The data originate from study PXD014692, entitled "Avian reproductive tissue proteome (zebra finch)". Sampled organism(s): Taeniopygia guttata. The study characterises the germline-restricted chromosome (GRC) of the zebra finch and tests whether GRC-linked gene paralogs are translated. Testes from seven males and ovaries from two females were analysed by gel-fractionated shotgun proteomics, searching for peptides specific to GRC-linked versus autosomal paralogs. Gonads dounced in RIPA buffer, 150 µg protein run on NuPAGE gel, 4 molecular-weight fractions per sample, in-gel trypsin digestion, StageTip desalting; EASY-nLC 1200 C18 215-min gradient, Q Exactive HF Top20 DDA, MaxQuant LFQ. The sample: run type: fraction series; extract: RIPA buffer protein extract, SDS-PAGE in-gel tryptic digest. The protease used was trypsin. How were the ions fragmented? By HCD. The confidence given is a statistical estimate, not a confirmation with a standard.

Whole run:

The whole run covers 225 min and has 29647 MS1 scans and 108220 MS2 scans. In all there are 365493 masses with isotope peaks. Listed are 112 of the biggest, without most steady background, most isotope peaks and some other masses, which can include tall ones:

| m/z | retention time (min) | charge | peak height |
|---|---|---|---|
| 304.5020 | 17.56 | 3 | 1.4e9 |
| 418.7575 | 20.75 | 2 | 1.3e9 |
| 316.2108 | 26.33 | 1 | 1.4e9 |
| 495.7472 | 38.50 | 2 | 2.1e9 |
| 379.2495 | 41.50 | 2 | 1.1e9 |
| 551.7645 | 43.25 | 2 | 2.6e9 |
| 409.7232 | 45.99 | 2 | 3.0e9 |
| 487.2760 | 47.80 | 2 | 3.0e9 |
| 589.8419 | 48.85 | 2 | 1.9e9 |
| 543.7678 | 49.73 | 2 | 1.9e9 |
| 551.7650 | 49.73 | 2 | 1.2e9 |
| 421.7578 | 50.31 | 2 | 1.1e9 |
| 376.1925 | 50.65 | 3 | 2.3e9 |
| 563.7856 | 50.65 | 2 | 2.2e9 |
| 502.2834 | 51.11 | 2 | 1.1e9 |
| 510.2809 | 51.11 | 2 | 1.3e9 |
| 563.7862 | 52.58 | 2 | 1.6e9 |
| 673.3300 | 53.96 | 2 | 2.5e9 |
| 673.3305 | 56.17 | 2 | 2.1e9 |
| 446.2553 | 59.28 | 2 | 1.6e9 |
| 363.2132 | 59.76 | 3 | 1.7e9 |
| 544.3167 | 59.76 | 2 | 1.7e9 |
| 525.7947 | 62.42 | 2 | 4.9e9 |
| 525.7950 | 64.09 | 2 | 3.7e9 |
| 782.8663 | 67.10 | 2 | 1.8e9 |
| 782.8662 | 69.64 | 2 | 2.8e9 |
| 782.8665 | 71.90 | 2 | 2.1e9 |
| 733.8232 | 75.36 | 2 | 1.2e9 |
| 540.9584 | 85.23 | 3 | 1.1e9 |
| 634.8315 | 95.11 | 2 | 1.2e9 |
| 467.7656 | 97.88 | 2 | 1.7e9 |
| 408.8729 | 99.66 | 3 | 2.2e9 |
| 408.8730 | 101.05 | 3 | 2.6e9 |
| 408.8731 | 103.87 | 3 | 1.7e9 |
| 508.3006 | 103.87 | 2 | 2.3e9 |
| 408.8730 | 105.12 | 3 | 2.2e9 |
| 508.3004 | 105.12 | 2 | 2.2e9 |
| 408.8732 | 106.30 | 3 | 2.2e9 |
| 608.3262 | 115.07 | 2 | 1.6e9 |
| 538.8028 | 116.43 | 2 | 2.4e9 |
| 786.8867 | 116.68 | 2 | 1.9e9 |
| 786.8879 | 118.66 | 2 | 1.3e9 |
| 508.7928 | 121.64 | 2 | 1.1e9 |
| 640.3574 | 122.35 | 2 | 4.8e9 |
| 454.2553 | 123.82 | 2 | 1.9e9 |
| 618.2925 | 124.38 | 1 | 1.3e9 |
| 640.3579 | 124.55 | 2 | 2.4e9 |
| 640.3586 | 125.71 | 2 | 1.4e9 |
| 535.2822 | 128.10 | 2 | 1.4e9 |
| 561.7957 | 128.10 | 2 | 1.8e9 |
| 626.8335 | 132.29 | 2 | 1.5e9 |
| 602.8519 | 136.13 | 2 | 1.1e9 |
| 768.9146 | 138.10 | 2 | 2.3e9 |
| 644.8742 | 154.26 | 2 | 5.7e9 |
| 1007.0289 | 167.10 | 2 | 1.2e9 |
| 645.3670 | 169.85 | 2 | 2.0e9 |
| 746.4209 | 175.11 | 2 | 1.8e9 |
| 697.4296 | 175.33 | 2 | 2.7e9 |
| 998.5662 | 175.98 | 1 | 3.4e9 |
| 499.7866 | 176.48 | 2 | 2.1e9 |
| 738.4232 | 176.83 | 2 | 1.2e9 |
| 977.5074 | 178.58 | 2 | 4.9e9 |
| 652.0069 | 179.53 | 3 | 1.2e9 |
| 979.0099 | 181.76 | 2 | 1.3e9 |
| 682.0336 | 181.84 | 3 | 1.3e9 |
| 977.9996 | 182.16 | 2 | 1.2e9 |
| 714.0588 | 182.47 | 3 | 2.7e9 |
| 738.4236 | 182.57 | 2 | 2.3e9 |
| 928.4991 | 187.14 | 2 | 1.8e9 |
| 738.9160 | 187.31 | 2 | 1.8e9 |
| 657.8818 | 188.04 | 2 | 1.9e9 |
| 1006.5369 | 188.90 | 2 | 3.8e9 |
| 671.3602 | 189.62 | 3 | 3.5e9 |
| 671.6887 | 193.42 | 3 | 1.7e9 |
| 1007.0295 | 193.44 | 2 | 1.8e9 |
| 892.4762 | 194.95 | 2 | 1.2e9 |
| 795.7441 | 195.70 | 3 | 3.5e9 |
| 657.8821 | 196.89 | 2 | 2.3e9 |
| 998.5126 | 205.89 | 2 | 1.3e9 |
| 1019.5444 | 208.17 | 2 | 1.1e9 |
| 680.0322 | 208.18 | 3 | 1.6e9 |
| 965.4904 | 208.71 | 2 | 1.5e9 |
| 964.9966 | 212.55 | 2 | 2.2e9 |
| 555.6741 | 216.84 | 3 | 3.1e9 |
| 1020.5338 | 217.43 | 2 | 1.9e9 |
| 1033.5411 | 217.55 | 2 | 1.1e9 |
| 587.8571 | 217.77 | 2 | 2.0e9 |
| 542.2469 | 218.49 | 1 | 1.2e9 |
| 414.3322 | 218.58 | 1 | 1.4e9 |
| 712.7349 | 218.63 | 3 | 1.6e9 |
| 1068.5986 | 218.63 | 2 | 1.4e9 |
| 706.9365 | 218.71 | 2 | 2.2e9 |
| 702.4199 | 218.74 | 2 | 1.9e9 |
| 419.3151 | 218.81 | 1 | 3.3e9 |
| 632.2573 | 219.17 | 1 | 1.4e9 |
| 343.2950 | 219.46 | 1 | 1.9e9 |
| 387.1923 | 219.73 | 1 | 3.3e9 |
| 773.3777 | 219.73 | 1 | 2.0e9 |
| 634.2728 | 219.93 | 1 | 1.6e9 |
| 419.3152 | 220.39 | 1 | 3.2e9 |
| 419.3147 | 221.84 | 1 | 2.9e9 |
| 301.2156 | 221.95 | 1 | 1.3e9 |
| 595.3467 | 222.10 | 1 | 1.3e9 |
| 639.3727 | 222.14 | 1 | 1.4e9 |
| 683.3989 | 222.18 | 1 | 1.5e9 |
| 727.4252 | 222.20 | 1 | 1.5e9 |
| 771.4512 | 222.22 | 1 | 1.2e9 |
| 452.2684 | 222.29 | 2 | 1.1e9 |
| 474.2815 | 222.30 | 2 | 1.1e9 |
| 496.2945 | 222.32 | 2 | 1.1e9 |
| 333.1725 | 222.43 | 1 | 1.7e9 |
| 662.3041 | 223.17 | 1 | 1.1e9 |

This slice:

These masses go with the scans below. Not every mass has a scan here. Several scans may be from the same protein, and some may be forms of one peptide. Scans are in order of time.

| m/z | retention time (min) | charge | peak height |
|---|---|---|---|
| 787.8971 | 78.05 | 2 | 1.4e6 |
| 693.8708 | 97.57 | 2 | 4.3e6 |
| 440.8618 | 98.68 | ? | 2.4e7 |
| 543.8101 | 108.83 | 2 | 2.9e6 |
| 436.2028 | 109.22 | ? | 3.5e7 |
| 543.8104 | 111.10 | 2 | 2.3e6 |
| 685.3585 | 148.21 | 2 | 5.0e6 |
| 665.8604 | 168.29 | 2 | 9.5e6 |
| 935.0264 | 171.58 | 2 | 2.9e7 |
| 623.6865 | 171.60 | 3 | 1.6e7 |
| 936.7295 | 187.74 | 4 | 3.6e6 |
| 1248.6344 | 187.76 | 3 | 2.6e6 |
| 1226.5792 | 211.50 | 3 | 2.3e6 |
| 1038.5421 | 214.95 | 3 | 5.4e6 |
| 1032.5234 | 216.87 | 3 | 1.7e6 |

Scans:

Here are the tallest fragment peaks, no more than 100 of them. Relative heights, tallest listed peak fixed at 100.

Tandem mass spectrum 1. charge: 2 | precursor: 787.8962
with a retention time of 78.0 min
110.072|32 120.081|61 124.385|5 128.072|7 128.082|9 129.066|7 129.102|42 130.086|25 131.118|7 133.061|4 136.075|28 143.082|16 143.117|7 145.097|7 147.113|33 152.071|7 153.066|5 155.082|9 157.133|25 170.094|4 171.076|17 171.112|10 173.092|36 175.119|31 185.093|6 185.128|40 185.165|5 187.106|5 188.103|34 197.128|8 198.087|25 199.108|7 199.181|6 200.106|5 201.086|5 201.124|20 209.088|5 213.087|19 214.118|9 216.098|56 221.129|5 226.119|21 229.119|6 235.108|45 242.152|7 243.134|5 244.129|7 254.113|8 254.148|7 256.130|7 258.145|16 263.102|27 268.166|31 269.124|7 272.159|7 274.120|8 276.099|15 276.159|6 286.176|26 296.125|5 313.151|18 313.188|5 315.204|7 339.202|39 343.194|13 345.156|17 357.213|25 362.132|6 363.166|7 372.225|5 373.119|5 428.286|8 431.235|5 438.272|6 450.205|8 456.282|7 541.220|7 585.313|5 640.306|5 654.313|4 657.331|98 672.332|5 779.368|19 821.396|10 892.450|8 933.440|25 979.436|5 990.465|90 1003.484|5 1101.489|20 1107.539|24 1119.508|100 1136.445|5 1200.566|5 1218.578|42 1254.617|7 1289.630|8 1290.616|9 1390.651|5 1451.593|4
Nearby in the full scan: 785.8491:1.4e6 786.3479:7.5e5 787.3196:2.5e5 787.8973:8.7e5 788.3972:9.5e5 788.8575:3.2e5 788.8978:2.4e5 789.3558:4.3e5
Proposed peptides: {"LATAVEGFEPEQQR": "very strong, 99%"}
Ions assigned:
| m/z | ion |
|---|---|
| 120.081 | imm(F) |
| 143.117 | int. AV-CO |
| 145.097 | int. AT-CO |
| 155.082 | int. AT-H2O |
| 157.133 | a2+ |
| 171.112 | int. AV |
| 173.092 | int. AT |
| 175.119 | y1+ |
| 185.128 | b2+ |
| 201.124 | int. VE-CO |
| 226.119 | int. ATA-H2O |
| 229.119 | int. VE |
| 244.129 | int. ATA |
| 254.148 | int. TAV-H2O |
| 268.166 | b3-H2O+ |
| 272.159 | int. TAV |
| 286.176 | b3+ |
| 339.202 | b4-H2O+ |
| 357.213 | b4+ |
| 428.286 | a5+ |
| 431.235 | y3+ |
| 438.272 | b5-H2O+ |
| 456.282 | b5+ |
| 640.306 | y5-NH3+ |
| 657.331 | y5+ |
| 933.440 | y7+ |
| 990.465 | y8+ |
| 1101.489 | y9-H2O+ |
| 1119.508 | y9+ |
| 1200.566 | y10-H2O+ |
| 1218.578 | y10+ |
| 1390.651 | y12+ |

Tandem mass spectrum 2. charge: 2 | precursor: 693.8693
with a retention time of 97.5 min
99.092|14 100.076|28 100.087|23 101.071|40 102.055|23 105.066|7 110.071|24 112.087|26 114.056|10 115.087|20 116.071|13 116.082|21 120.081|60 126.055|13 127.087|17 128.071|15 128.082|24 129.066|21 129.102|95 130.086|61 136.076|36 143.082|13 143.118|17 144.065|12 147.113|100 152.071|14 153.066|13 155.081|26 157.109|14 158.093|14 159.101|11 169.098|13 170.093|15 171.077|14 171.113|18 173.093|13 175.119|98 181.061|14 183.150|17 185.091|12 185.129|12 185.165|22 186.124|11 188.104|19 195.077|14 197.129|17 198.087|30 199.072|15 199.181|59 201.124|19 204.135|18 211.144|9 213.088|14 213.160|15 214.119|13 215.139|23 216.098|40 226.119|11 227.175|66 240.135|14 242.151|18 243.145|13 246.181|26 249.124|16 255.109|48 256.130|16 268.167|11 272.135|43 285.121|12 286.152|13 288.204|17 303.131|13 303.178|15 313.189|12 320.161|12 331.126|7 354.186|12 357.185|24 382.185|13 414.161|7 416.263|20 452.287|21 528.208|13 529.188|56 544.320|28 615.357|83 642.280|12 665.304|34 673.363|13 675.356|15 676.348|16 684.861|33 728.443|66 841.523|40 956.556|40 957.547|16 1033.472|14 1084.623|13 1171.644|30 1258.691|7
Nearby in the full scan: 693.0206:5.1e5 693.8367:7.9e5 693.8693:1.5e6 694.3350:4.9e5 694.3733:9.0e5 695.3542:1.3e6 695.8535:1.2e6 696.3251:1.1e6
Proposed peptides: {"QSSQDLLAQLQR": "very strong, 99%"}
Ions assigned:
| m/z | ion |
|---|---|
| 101.071 | a1+ |
| 112.087 | imm(R-NH3) |
| 157.109 | y1-H2O+ |
| 158.093 | y1-NH3+ |
| 175.119 | y1+ |
| 188.104 | a2+ |
| 198.087 | b2-H2O+ |
| 199.072 | b2-NH3+ |
| 216.098 | b2+ |
| 285.121 | b3-H2O+ |
| 286.152 | y2-NH3+ |
| 303.131 | b3+ |
| 303.178 | y2+ |
| 313.189 | int. LAQ |
| 331.126 | int. SQD |
| 414.161 | b4-NH3+ |
| 416.263 | y3+ |
| 528.208 | b5-H2O+ |
| 529.188 | b5-NH3+ |
| 544.320 | y4+ |
| 615.357 | y5+ |
| 642.280 | b6-NH3+ |
| 684.861 | parent-H2O++ |
| 728.443 | y6+ |
| 841.523 | y7+ |
| 956.556 | y8+ |
| 1084.623 | y9+ |
| 1171.644 | y10+ |
| 1258.691 | y11+ |

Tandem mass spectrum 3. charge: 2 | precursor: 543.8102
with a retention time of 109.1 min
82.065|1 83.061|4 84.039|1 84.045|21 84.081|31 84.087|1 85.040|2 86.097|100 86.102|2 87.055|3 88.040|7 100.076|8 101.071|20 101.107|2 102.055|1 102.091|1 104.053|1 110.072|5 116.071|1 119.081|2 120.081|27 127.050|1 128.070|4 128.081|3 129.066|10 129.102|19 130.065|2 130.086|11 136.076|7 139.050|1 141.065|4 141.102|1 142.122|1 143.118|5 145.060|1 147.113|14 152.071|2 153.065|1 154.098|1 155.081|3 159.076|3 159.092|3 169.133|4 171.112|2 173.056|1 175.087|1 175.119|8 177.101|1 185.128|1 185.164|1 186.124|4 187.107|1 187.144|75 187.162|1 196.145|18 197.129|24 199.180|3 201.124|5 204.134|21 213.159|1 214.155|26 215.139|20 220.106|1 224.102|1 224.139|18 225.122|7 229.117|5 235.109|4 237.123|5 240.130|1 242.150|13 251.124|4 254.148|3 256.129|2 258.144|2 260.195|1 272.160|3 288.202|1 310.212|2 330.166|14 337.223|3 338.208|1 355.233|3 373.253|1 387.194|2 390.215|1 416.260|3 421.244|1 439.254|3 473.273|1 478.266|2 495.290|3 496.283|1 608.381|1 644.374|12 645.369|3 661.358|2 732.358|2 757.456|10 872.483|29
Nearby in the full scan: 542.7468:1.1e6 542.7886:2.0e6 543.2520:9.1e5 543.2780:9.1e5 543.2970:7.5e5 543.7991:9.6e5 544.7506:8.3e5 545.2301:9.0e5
Proposed peptides: {"TLDLVEQLR": "very strong, 99%"}
Ions assigned:
| m/z | ion |
|---|---|
| 84.045 | imm(E-H2O) |
| 86.097 | imm(L/I) |
| 88.040 | imm(D) |
| 101.071 | imm(Q) |
| 102.055 | imm(E) |
| 175.119 | y1+ |
| 185.164 | int. LV-CO |
| 187.144 | a2+ |
| 197.129 | b2-H2O+ |
| 201.124 | int. LD-CO |
| 213.159 | int. LV |
| 214.155 | int. QL-CO |
| 215.139 | b2+ |
| 229.117 | int. LD |
| 242.150 | int. QL |
| 288.202 | y2+ |
| 330.166 | b3+ |
| 416.260 | y3+ |
| 644.374 | y5+ |
| 757.456 | y6+ |
| 872.483 | y7+ |

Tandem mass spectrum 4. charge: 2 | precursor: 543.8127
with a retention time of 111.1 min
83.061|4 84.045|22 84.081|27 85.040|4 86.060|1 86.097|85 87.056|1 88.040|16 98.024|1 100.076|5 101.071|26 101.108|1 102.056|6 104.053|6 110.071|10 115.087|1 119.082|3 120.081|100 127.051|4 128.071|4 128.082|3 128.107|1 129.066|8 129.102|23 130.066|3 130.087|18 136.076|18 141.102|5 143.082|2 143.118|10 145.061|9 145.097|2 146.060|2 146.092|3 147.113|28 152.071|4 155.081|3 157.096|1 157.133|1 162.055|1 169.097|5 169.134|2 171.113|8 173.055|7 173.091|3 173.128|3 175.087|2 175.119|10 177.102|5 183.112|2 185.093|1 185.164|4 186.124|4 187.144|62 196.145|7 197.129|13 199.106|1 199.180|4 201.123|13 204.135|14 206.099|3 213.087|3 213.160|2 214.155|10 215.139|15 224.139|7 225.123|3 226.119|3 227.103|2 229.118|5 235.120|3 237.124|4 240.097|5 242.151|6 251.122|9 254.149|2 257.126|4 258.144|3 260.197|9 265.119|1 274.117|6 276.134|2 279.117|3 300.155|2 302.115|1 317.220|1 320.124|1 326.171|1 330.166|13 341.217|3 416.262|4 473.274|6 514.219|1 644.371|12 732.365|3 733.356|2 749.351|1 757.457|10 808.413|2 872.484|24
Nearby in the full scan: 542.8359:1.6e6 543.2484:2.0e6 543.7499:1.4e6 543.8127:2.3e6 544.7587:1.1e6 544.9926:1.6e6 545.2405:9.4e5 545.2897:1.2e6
The same precursor as scan 3, but 2 min later. Recurring here: that scan's b2+, b3+, y1+, y3+, y5+, y6+ and y7+.
Proposed peptides: {"TLDLVEQLR": "strong, 95%"}
Ions assigned:
| m/z | ion |
|---|---|
| 84.045 | imm(E-H2O) |
| 86.097 | imm(L/I) |
| 88.040 | imm(D) |
| 101.071 | imm(Q) |
| 102.056 | imm(E) |
| 175.119 | y1+ |
| 187.144 | a2+ |
| 197.129 | b2-H2O+ |
| 215.139 | b2+ |
| 330.166 | b3+ |
| 416.262 | y3+ |
| 644.371 | y5+ |
| 757.457 | y6+ |
| 872.484 | y7+ |

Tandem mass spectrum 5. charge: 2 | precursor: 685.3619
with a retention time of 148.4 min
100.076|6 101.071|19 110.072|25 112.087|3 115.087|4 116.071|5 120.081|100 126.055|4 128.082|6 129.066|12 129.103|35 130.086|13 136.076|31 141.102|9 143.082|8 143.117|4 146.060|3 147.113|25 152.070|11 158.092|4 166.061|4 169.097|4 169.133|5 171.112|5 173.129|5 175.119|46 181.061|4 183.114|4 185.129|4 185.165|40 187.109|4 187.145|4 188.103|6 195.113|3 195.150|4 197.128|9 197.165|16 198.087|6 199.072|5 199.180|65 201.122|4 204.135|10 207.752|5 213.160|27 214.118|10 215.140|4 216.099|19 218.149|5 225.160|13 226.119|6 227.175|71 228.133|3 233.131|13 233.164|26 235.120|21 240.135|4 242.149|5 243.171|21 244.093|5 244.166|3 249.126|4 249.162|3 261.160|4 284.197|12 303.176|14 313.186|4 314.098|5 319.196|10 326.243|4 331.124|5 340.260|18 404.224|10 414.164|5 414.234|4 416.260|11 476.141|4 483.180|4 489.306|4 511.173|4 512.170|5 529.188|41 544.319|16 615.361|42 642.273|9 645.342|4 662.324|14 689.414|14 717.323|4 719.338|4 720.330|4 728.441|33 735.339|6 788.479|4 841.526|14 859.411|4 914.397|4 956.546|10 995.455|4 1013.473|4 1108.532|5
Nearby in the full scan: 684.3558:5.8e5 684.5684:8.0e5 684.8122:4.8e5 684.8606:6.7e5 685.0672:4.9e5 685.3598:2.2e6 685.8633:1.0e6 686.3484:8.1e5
Compared with scan 2, this peptide measures about 17.01 Da lighter. Recurring here: scan 2's y1+, y2+, y3+, y4+, y5+, y6+, y7+ and y8+.
Proposed peptides: {"[Gln->pyro-Glu]-QSSQDLLAQLQR": "strong, 90%"}
Ions assigned:
| m/z | ion |
|---|---|
| 101.071 | imm(Q) |
| 112.087 | imm(R-NH3) |
| 158.092 | y1-NH3+ |
| 175.119 | y1+ |
| 181.061 | b2-H2O+ |
| 199.072 | b2+ |
| 303.176 | y2+ |
| 313.186 | int. LAQ |
| 331.124 | int. SQD |
| 414.164 | b4+ |
| 416.260 | y3+ |
| 511.173 | b5-H2O+ |
| 512.170 | b5-NH3+ |
| 529.188 | b5+ |
| 544.319 | y4+ |
| 615.361 | y5+ |
| 642.273 | b6+ |
| 728.441 | y6+ |
| 841.526 | y7+ |
| 956.546 | y8+ |

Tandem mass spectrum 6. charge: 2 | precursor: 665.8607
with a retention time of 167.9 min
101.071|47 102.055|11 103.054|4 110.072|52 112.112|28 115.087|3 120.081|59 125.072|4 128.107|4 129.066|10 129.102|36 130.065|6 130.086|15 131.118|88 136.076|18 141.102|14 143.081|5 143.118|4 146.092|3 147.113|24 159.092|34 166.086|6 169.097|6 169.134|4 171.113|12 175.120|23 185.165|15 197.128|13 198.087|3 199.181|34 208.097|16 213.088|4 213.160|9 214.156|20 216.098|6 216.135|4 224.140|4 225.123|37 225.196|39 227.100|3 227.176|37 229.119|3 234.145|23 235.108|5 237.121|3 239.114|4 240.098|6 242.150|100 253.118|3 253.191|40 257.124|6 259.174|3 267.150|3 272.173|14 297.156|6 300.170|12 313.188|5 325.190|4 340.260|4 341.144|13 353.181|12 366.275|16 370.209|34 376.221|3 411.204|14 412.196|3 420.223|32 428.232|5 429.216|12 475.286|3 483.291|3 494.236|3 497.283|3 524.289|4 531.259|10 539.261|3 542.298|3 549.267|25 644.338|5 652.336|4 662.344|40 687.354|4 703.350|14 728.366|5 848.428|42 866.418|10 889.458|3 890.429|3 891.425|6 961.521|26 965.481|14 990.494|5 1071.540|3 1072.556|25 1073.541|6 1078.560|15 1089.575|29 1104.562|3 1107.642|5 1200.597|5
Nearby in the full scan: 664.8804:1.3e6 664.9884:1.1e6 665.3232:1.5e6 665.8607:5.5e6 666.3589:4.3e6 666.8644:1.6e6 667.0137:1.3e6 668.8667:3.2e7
Proposed peptides: {"LQQLWLEWSK": "very strong, 99%"}
Ions assigned:
| m/z | ion |
|---|---|
| 101.071 | imm(Q) |
| 102.055 | imm(E) |
| 129.102 | y1-H2O+ |
| 130.086 | y1-NH3+ |
| 147.113 | y1+ |
| 159.092 | imm(W) |
| 214.156 | a2+ |
| 216.135 | y2-H2O+ |
| 224.140 | b2-H2O+ |
| 225.123 | b2-NH3+ |
| 234.145 | y2+ |
| 242.150 | b2+ |
| 353.181 | b3-NH3+ |
| 370.209 | b3+ |
| 411.204 | int. WLE-H2O |
| 420.223 | y3+ |
| 428.232 | int. QLW |
| 429.216 | int. WLE |
| 483.291 | b4+ |
| 531.259 | y4-H2O+ |
| 542.298 | int. LWLE |
| 549.267 | y4+ |
| 644.338 | y5-H2O+ |
| 662.344 | y5+ |
| 848.428 | y6+ |
| 961.521 | y7+ |
| 1072.556 | y8-NH3+ |
| 1089.575 | y8+ |
| 1200.597 | y9-NH3+ |

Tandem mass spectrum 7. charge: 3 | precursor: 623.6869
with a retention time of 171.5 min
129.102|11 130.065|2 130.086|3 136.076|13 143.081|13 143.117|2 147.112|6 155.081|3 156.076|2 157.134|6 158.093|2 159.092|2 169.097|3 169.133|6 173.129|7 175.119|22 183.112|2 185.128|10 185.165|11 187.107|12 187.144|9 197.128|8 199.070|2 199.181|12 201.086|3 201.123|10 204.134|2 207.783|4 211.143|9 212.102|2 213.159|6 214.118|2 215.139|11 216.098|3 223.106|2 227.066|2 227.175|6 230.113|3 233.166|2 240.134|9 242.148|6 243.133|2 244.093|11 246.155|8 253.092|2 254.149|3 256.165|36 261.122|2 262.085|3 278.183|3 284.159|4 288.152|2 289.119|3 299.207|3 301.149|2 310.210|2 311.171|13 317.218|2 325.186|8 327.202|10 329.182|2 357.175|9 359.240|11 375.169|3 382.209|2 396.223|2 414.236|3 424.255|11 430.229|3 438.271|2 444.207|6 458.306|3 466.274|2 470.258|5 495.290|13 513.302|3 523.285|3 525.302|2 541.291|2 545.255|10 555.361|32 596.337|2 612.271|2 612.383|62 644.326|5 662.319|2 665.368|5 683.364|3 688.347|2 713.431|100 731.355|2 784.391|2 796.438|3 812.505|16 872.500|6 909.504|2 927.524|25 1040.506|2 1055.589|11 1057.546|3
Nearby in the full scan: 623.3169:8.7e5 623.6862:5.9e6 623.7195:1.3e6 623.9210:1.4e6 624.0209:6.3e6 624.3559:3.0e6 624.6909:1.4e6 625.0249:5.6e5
Proposed peptides: {"AALASVTSLQDVTGPVLAR": "very strong, 99%"}
Ions assigned:
| m/z | ion |
|---|---|
| 143.081 | b2+ |
| 155.081 | int. GP |
| 157.134 | int. AL-CO |
| 158.093 | y1-NH3+ |
| 169.097 | int. SV-H2O |
| 169.133 | int. PV-CO |
| 173.129 | int. VT-CO |
| 175.119 | y1+ |
| 183.112 | int. VT-H2O |
| 185.128 | int. AL |
| 185.165 | int. VL-CO |
| 187.107 | int. SV |
| 197.128 | int. PV |
| 201.123 | int. VT |
| 213.159 | int. VL |
| 216.098 | int. QD-CO |
| 242.148 | int. LQ |
| 244.093 | int. QD |
| 246.155 | y2+ |
| 254.149 | int. GPV |
| 256.165 | b3+ |
| 278.183 | y5++ |
| 299.207 | a4+ |
| 310.210 | int. PVL |
| 311.171 | int. SLQ-H2O |
| 327.202 | b4+ |
| 329.182 | int. SLQ |
| 357.175 | int. LQD |
| 359.240 | y3+ |
| 396.223 | b5-H2O+ |
| 414.236 | b5+ |
| 430.229 | int. TSLQ |
| 444.207 | int. SLQD |
| 458.306 | y4+ |
| 495.290 | b6-H2O+ |
| 513.302 | b6+ |
| 555.361 | y5+ |
| 596.337 | b7-H2O+ |
| 612.383 | y6+ |
| 683.364 | b8-H2O+ |
| 713.431 | y7+ |
| 812.505 | y8+ |
| 909.504 | y9-H2O+ |
| 927.524 | y9+ |
| 1055.589 | y10+ |
| 1057.546 | b11+ |

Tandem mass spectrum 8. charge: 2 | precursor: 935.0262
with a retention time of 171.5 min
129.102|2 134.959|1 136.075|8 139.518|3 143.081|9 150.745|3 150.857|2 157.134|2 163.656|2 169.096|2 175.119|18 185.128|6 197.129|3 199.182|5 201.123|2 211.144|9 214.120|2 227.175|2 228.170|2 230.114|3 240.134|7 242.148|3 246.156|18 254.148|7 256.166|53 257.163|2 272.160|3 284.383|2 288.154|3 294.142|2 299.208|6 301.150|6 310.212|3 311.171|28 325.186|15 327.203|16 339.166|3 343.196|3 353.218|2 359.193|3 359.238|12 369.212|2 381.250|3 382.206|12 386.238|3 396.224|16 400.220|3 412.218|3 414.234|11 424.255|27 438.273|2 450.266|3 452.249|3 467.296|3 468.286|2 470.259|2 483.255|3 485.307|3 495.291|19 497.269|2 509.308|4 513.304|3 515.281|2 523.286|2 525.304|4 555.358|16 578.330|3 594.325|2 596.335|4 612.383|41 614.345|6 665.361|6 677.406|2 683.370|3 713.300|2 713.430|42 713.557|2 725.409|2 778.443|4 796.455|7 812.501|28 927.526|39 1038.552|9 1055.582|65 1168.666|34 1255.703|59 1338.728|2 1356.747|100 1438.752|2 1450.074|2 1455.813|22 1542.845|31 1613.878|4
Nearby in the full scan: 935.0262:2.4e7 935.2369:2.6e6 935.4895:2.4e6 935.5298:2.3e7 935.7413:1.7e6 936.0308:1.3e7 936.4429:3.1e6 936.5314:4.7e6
Same neutral mass as scan 7, in a different charge state and at about the same time. Shared peaks include scan 7's y2+, y3+, y5+, y6+, y7+, y8+, y9+ and y10+.
Proposed peptides: {"AALASVTSLQDVTGPVLAR": "very strong, 99%"}
Ions assigned:
| m/z | ion |
|---|---|
| 143.081 | b2+ |
| 157.134 | int. AL-CO |
| 175.119 | y1+ |
| 185.128 | int. AL |
| 197.129 | int. PV |
| 201.123 | int. VT |
| 228.170 | a3+ |
| 242.148 | int. LQ |
| 246.156 | y2+ |
| 254.148 | int. GPV |
| 256.166 | b3+ |
| 272.160 | int. LAS |
| 288.154 | int. SVT |
| 299.208 | a4+ |
| 310.212 | int. PVL |
| 327.203 | b4+ |
| 343.196 | int. ALAS |
| 359.193 | int. ASVT |
| 359.238 | y3+ |
| 381.250 | int. PVLA |
| 386.238 | a5+ |
| 396.224 | b5-H2O+ |
| 414.234 | b5+ |
| 485.307 | a6+ |
| 495.291 | b6-H2O+ |
| 513.304 | b6+ |
| 555.358 | y5+ |
| 596.335 | b7-H2O+ |
| 612.383 | y6+ |
| 614.345 | b7+ |
| 683.370 | b8-H2O+ |
| 713.430 | y7+ |
| 796.455 | b9-H2O+ |
| 812.501 | y8+ |
| 927.526 | y9+ |
| 1038.552 | y10-NH3+ |
| 1055.582 | y10+ |
| 1168.666 | y11+ |
| 1255.703 | y12+ |
| 1338.728 | y13-H2O+ |
| 1356.747 | y13+ |
| 1455.813 | y14+ |
| 1542.845 | y15+ |
| 1613.878 | y16+ |

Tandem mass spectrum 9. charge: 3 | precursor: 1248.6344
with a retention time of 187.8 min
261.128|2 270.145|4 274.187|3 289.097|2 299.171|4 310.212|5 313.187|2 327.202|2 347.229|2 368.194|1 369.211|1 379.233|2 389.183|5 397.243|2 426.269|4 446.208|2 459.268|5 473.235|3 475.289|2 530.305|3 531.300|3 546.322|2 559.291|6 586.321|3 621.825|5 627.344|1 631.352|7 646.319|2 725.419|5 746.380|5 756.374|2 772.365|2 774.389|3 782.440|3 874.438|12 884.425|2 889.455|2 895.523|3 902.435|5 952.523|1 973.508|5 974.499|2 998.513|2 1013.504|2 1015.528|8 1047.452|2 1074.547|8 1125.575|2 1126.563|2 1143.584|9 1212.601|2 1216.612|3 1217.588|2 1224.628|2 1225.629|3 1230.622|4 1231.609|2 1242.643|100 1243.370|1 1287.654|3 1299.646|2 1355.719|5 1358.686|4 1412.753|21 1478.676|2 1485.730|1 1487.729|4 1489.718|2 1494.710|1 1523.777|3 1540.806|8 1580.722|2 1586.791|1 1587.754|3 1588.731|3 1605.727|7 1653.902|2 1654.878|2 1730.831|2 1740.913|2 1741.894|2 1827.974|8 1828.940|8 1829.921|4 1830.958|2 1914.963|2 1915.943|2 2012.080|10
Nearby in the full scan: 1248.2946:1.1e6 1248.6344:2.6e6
Proposed peptides: {"M[Oxidation]LQGLSQQLQSSC[Carbamidomethyl]QPLVSSLQGLPATVQDTAGQVR selected as M+2": "strong, 95%"}
Ions assigned:
| m/z | ion |
|---|---|
| 261.128 | b2+ |
| 270.145 | int. PAT |
| 274.187 | y2+ |
| 289.097 | int. C[Carbamidomethyl]Q |
| 299.171 | int. LQG |
| 310.212 | int. PLV |
| 369.211 | int. PATV |
| 389.183 | b3+ |
| 397.243 | int. PLVS |
| 446.208 | b4+ |
| 459.268 | y4+ |
| 530.305 | y5+ |
| 531.300 | a5+ |
| 559.291 | b5+ |
| 621.825 | y12++ |
| 631.352 | y6+ |
| 646.319 | b6+ |
| 746.380 | y7+ |
| 756.374 | b7-H2O+ |
| 774.389 | b7+ |
| 874.438 | y8+ |
| 884.425 | b8-H2O+ |
| 902.435 | b8+ |
| 973.508 | y9+ |
| 998.513 | b9-NH3+ |
| 1015.528 | b9+ |
| 1074.547 | y10+ |
| 1125.575 | b10-H2O+ |
| 1126.563 | b10-NH3+ |
| 1143.584 | b10+ |
| 1212.601 | b11-H2O+ |
| 1224.628 | y12-H2O+ |
| 1225.629 | y12-NH3+ |
| 1230.622 | b11+ |
| 1242.643 | y12+ |
| 1299.646 | b12-H2O+ |
| 1355.719 | y13+ |
| 1412.753 | y14+ |
| 1523.777 | y15-NH3+ |
| 1540.806 | y15+ |
| 1588.731 | b14-NH3+ |
| 1605.727 | b14+ |
| 1653.902 | y16+ |
| 1740.913 | y17+ |
| 1827.974 | y18+ |
| 1914.963 | b17+ |

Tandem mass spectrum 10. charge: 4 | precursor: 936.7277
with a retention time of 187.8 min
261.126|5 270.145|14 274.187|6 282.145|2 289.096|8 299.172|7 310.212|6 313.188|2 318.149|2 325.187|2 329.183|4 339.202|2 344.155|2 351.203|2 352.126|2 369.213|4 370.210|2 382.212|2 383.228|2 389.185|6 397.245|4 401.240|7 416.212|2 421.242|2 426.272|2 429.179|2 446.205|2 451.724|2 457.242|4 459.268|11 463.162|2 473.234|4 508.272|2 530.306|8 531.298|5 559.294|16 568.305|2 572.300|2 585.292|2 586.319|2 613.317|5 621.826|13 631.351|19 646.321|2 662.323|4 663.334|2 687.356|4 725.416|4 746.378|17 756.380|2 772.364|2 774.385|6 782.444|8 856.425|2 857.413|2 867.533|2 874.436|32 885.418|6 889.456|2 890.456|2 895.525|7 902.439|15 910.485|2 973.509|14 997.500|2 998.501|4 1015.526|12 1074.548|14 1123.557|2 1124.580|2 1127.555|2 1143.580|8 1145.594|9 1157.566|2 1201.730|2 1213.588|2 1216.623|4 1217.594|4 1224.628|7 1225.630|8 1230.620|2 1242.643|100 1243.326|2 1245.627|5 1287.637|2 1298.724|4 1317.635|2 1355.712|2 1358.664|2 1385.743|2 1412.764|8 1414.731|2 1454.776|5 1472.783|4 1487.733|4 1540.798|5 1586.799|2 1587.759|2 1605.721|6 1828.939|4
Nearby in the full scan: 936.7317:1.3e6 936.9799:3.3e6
Proposed peptides: {"M[Oxidation]LQGLSQQLQSSC[Carbamidomethyl]QPLVSSLQGLPATVQDTAGQVR selected as M+2": "strong, 95%"}
Ions assigned:
| m/z | ion |
|---|---|
| 261.126 | b2+ |
| 270.145 | int. PAT |
| 274.187 | y2+ |
| 289.096 | int. C[Carbamidomethyl]Q |
| 299.172 | int. LQG |
| 310.212 | int. PLV |
| 325.187 | b3-CH4SO+ |
| 329.183 | int. LSQ |
| 339.202 | int. QPL |
| 344.155 | int. SQQ |
| 369.213 | int. PATV |
| 370.210 | int. QQL |
| 383.228 | int. LPAT |
| 389.185 | b3+ |
| 397.245 | int. PLVS |
| 416.212 | int. LQSS |
| 429.179 | b4-NH3+ |
| 446.205 | b4+ |
| 457.242 | int. LSQQ |
| 459.268 | y4+ |
| 463.162 | int. QSSC[Carbamidomethyl] |
| 530.306 | y5+ |
| 531.298 | a5+ |
| 559.294 | b5+ |
| 613.317 | y12-NH3++ |
| 621.826 | y12++ |
| 631.351 | y6+ |
| 646.321 | b6+ |
| 746.378 | y7+ |
| 756.380 | b7-H2O+ |
| 774.385 | b7+ |
| 856.425 | y8-H2O+ |
| 857.413 | y8-NH3+ |
| 874.436 | y8+ |
| 885.418 | b8-NH3+ |
| 902.439 | b8+ |
| 973.509 | y9+ |
| 997.500 | b9-H2O+ |
| 998.501 | b9-NH3+ |
| 1015.526 | b9+ |
| 1074.548 | y10+ |
| 1124.580 | y22-NH3++ |
| 1143.580 | b10+ |
| 1145.594 | y11+ |
| 1213.588 | b11-NH3+ |
| 1224.628 | y12-H2O+ |
| 1225.630 | y12-NH3+ |
| 1230.620 | b11+ |
| 1242.643 | y12+ |
| 1317.635 | b12+ |
| 1355.712 | y13+ |
| 1412.764 | y14+ |
| 1540.798 | y15+ |
| 1605.721 | b14+ |

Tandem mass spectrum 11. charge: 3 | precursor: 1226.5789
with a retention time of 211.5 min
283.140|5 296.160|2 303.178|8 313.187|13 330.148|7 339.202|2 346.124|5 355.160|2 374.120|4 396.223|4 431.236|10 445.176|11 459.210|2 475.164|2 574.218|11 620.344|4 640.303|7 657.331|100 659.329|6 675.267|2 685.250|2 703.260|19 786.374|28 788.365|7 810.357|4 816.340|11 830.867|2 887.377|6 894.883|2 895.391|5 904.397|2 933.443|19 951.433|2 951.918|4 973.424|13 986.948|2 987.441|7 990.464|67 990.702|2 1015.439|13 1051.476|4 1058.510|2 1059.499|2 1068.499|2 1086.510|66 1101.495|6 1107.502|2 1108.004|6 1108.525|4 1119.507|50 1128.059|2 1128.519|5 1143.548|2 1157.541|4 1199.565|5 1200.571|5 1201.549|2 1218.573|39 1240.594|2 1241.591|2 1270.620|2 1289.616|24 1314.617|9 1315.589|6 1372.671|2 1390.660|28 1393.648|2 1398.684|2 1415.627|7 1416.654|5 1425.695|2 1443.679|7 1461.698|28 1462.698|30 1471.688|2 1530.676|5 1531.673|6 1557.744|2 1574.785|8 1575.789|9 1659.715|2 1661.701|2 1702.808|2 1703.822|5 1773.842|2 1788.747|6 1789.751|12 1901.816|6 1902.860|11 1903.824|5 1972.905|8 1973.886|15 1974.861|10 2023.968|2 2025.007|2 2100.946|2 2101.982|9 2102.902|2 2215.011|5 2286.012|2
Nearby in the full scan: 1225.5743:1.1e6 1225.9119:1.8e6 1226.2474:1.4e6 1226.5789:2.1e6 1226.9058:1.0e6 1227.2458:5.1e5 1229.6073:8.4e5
Proposed peptides: {"SEELVDHYLPMTDEELAKLATAVEGFEPEQQR selected as M+3": "strong, 90%"}
Ions assigned:
| m/z | ion |
|---|---|
| 303.178 | y2+ |
| 330.148 | int. PMT |
| 346.124 | b3+ |
| 355.160 | int. PEQ |
| 374.120 | int. DEE |
| 431.236 | y3+ |
| 445.176 | int. PMTD |
| 459.210 | b4+ |
| 475.164 | int. TDEE |
| 574.218 | int. PMTDE |
| 640.303 | y5-NH3+ |
| 657.331 | y5+ |
| 703.260 | int. PMTDEE |
| 786.374 | y6+ |
| 810.357 | b7+ |
| 894.883 | b15++ |
| 895.391 | b15++ M+1 |
| 933.443 | y7+ |
| 951.433 | b16++ |
| 973.424 | b8+ |
| 986.948 | b17++ |
| 987.441 | b17++ M+1 |
| 990.464 | y8+ |
| 1058.510 | a9+ |
| 1068.499 | b9-H2O+ |
| 1086.510 | b9+ |
| 1101.495 | y9-H2O+ |
| 1119.507 | y9+ |
| 1200.571 | y10-H2O+ |
| 1201.549 | y10-NH3+ |
| 1218.573 | y10+ |
| 1289.616 | y11+ |
| 1314.617 | b11+ |
| 1390.660 | y12+ |
| 1443.679 | y13-H2O+ |
| 1461.698 | y13+ |
| 1462.698 | y13+ M+1 |
| 1530.676 | b13+ |
| 1531.673 | b13+ M+1 |
| 1557.744 | y14-NH3+ |
| 1574.785 | y14+ |
| 1575.789 | y14+ M+1 |
| 1659.715 | b14+ |
| 1788.747 | b15+ |
| 1789.751 | b15+ M+1 |
| 1972.905 | b17+ |

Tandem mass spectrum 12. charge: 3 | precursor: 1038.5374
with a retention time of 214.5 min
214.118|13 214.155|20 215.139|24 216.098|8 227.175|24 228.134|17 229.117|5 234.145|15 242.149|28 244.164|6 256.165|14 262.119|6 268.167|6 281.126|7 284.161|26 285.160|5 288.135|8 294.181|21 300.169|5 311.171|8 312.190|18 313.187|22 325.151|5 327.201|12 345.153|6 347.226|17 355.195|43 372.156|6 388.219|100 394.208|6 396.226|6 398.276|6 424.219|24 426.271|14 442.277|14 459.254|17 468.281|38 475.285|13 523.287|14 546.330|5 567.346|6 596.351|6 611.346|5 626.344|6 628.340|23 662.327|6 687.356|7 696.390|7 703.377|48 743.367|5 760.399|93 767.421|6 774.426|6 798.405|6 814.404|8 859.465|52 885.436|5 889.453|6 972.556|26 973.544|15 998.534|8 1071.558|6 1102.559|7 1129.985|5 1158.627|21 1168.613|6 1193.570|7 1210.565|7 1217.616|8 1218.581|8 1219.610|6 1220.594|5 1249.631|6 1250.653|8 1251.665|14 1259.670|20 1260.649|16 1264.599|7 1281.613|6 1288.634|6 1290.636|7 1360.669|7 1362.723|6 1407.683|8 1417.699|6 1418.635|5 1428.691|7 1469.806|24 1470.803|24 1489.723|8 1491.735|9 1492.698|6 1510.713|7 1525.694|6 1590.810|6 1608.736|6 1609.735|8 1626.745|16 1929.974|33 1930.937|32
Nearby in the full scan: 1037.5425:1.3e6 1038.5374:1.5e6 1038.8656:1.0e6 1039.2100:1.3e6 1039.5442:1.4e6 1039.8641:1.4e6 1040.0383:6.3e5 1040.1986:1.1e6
Proposed peptides: {"QLM[Oxidation]DELVEHVAFNTPLTWLVGPFAPSGK selected as M+1": "strong, 95%"}
Ions assigned:
| m/z | ion |
|---|---|
| 214.155 | a2+ |
| 242.149 | b2+ |
| 294.181 | int. TPL-H2O |
| 312.190 | int. TPL |
| 372.156 | b3-NH3+ |
| 388.219 | y4+ |
| 459.254 | y5+ |
| 703.377 | y7+ |
| 743.367 | y8-NH3+ |
| 760.399 | y8+ |
| 859.465 | y9+ |
| 972.556 | y10+ |
| 1158.627 | y11+ |
| 1210.565 | b10+ |
| 1217.616 | b11-CH4SO+ |
| 1259.670 | y12+ |
| 1264.599 | b11-NH3+ |
| 1281.613 | b11+ |
| 1362.723 | y25++ |
| 1428.691 | b12+ |
| 1469.806 | y14+ |
| 1470.803 | y14+ M+1 |
| 1525.694 | b13-NH3+ |
| 1626.745 | b14-NH3+ |

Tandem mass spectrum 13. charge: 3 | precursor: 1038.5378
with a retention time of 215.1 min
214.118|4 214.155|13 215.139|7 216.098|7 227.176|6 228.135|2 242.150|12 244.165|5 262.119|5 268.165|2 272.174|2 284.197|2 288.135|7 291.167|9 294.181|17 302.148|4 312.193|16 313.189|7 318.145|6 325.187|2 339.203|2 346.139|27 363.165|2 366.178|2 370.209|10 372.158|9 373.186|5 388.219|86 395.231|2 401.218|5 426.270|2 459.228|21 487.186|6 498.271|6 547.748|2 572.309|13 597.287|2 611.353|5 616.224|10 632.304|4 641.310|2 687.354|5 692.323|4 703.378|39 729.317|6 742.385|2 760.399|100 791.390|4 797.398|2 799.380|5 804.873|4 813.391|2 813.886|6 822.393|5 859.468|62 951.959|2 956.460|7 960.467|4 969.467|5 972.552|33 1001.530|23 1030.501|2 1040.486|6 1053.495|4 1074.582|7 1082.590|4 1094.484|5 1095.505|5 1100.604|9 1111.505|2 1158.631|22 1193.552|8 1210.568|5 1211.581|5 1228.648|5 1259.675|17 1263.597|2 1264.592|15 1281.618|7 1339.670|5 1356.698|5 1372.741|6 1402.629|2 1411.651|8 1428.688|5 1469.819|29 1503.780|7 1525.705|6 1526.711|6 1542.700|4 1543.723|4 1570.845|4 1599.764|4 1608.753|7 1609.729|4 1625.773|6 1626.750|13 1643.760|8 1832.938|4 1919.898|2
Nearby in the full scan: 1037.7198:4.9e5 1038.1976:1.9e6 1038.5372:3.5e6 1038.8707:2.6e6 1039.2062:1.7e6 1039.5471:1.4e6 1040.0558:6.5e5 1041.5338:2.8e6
Proposed peptides: {"QLM[Oxidation]DELVEHVAFNTPLTWLVGPFAPSGK selected as M+1": "very strong, 99%"}
Ions assigned:
| m/z | ion |
|---|---|
| 214.155 | a2+ |
| 215.139 | int. LT |
| 216.098 | int. NT |
| 242.150 | b2+ |
| 262.119 | int. FN |
| 288.135 | int. TW |
| 291.167 | y3+ |
| 294.181 | int. TPL-H2O |
| 302.148 | int. GPF |
| 312.193 | int. TPL |
| 325.187 | b3-CH4SO+ |
| 363.165 | int. FNT |
| 366.178 | int. VEH |
| 370.209 | y4-H2O+ |
| 372.158 | b3-NH3+ |
| 373.186 | int. GPFA |
| 388.219 | y4+ |
| 401.218 | int. LTW |
| 487.186 | b4-NH3+ |
| 498.271 | int. PLTW |
| 547.748 | b9-NH3++ |
| 597.287 | b10-NH3++ |
| 611.353 | int. PLTWL |
| 616.224 | b5-NH3+ |
| 632.304 | b11-H2O++ |
| 641.310 | b11++ |
| 703.378 | y7+ |
| 729.317 | b6-NH3+ |
| 742.385 | y8-H2O+ |
| 760.399 | y8+ |
| 813.391 | b14-H2O++ |
| 813.886 | b14-NH3++ |
| 822.393 | b14++ |
| 859.468 | y9+ |
| 969.467 | b17-NH3++ |
| 972.552 | y10+ |
| 1001.530 | y19++ |
| 1094.484 | b9-NH3+ |
| 1111.505 | b9+ |
| 1158.631 | y11+ |
| 1193.552 | b10-NH3+ |
| 1210.568 | b10+ |
| 1211.581 | b10+ M+1 |
| 1259.675 | y12+ |
| 1263.597 | b11-H2O+ |
| 1264.592 | b11-NH3+ |
| 1281.618 | b11+ |
| 1372.741 | y13+ |
| 1411.651 | b12-NH3+ |
| 1428.688 | b12+ |
| 1469.819 | y14+ |
| 1525.705 | b13-NH3+ |
| 1526.711 | b13-NH3+ M+1 |
| 1542.700 | b13+ |
| 1570.845 | y15+ |
| 1625.773 | b14-H2O+ |
| 1626.750 | b14-NH3+ |
| 1643.760 | b14+ |

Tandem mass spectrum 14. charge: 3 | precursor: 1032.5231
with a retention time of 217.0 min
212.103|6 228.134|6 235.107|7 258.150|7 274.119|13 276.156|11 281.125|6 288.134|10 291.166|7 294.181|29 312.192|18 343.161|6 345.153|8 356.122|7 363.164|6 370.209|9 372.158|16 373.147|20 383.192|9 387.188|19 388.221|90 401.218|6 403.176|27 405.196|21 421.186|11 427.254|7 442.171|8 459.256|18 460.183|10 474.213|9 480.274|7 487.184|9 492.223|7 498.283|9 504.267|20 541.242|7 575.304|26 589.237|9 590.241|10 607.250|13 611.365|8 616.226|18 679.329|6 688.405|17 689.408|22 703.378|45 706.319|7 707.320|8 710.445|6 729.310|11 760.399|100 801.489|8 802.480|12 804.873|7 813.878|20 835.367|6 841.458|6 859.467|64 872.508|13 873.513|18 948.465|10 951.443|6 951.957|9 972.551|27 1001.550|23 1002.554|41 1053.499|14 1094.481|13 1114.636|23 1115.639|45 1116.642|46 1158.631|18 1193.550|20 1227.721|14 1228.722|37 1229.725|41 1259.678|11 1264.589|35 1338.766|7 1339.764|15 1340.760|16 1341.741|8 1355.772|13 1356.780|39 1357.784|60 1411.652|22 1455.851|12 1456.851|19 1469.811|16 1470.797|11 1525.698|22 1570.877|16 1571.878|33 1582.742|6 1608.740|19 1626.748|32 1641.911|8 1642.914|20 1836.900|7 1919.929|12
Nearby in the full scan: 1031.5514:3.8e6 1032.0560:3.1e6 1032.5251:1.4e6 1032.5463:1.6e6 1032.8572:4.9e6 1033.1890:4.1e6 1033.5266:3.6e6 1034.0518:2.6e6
Proposed peptides: {"[Gln->pyro-Glu]-QLM[Oxidation]DELVEHVAFNTPLTWLVGPFAPSGK": "very strong, 99%"}
Ions assigned:
| m/z | ion |
|---|---|
| 288.134 | int. TW |
| 291.166 | y3+ |
| 294.181 | int. TPL-H2O |
| 312.192 | int. TPL |
| 345.153 | int. FNT-H2O |
| 363.164 | int. FNT |
| 370.209 | y4-H2O+ |
| 372.158 | b3+ |
| 388.221 | y4+ |
| 401.218 | int. LTW |
| 459.256 | y5+ |
| 487.184 | b4+ |
| 616.226 | b5+ |
| 703.378 | y7+ |
| 729.310 | b6+ |
| 760.399 | y8+ |
| 804.873 | b14-H2O++ |
| 813.878 | b14++ |
| 841.458 | y9-H2O+ |
| 859.467 | y9+ |
| 972.551 | y10+ |
| 1001.550 | y19++ |
| 1053.499 | b18-H2O++ |
| 1094.481 | b9+ |
| 1158.631 | y11+ |
| 1193.550 | b10+ |
| 1259.678 | y12+ |
| 1264.589 | b11+ |
| 1411.652 | b12+ |
| 1469.811 | y14+ |
| 1525.698 | b13+ |
| 1608.740 | b14-H2O+ |
| 1626.748 | b14+ |
| 1919.929 | b17-H2O+ |
Probable second peptide in the scan: FSWADVQLIEAILAVEEK (2+), giving b2+ 235.107, y2+ 276.156, y3+ 405.196, b3+ 421.186, b4+ 492.223, y4+ 504.267, y5+ 575.304, b5+ 607.250, b6+ 706.319, y8+ 872.508, y10+ 1114.636, y11+ 1227.721, y12+ 1355.772

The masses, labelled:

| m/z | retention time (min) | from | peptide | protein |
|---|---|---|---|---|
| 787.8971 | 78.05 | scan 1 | LATAVEGFEPEQQR | Perilipin 4 (A0A674HUC0) |
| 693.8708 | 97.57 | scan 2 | QSSQDLLAQLQR | Perilipin 4 (A0A674HUC0) |
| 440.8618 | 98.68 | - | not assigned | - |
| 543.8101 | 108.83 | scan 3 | TLDLVEQLR | Perilipin 4 (A0A674HUC0) |
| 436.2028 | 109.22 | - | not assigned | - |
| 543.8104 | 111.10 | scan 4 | TLDLVEQLR | Perilipin 4 (A0A674HUC0) |
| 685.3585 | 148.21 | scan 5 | [Gln->pyro-Glu]-QSSQDLLAQLQR | Perilipin 4 (A0A674HUC0) |
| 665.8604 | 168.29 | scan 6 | LQQLWLEWSK | Perilipin 4 (A0A674HUC0) |
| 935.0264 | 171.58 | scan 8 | AALASVTSLQDVTGPVLAR | Perilipin 4 (A0A674HUC0) |
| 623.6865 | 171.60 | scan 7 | AALASVTSLQDVTGPVLAR | Perilipin 4 (A0A674HUC0) |
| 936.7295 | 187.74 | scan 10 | M[Oxidation]LQGLSQQLQSSC[Carbamidomethyl]QPLVSSLQGLPATVQDTAGQVR selected as M+2 | Perilipin 4 (A0A674HUC0) |
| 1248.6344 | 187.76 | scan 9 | M[Oxidation]LQGLSQQLQSSC[Carbamidomethyl]QPLVSSLQGLPATVQDTAGQVR selected as M+2 | Perilipin 4 (A0A674HUC0) |
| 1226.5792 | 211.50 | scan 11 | SEELVDHYLPMTDEELAKLATAVEGFEPEQQR selected as M+3 | Perilipin 4 (A0A674HUC0) |
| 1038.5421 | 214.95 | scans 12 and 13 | QLM[Oxidation]DELVEHVAFNTPLTWLVGPFAPSGK selected as M+1 | Perilipin 4 (A0A674HUC0) |
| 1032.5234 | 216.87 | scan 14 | [Gln->pyro-Glu]-QLM[Oxidation]DELVEHVAFNTPLTWLVGPFAPSGK | Perilipin 4 (A0A674HUC0) |

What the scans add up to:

- Scans 1, 2, 3, 4, 5, 6, 7, 8, 9, 10, 11, 12, 13 and 14: 8 peptides of Perilipin 4 (LOC115490839, A0A674HUC0). These scans cover residues 573-604, 637-657, 671-680, 733-767, 775-793 and 803-830 of its 836 residues.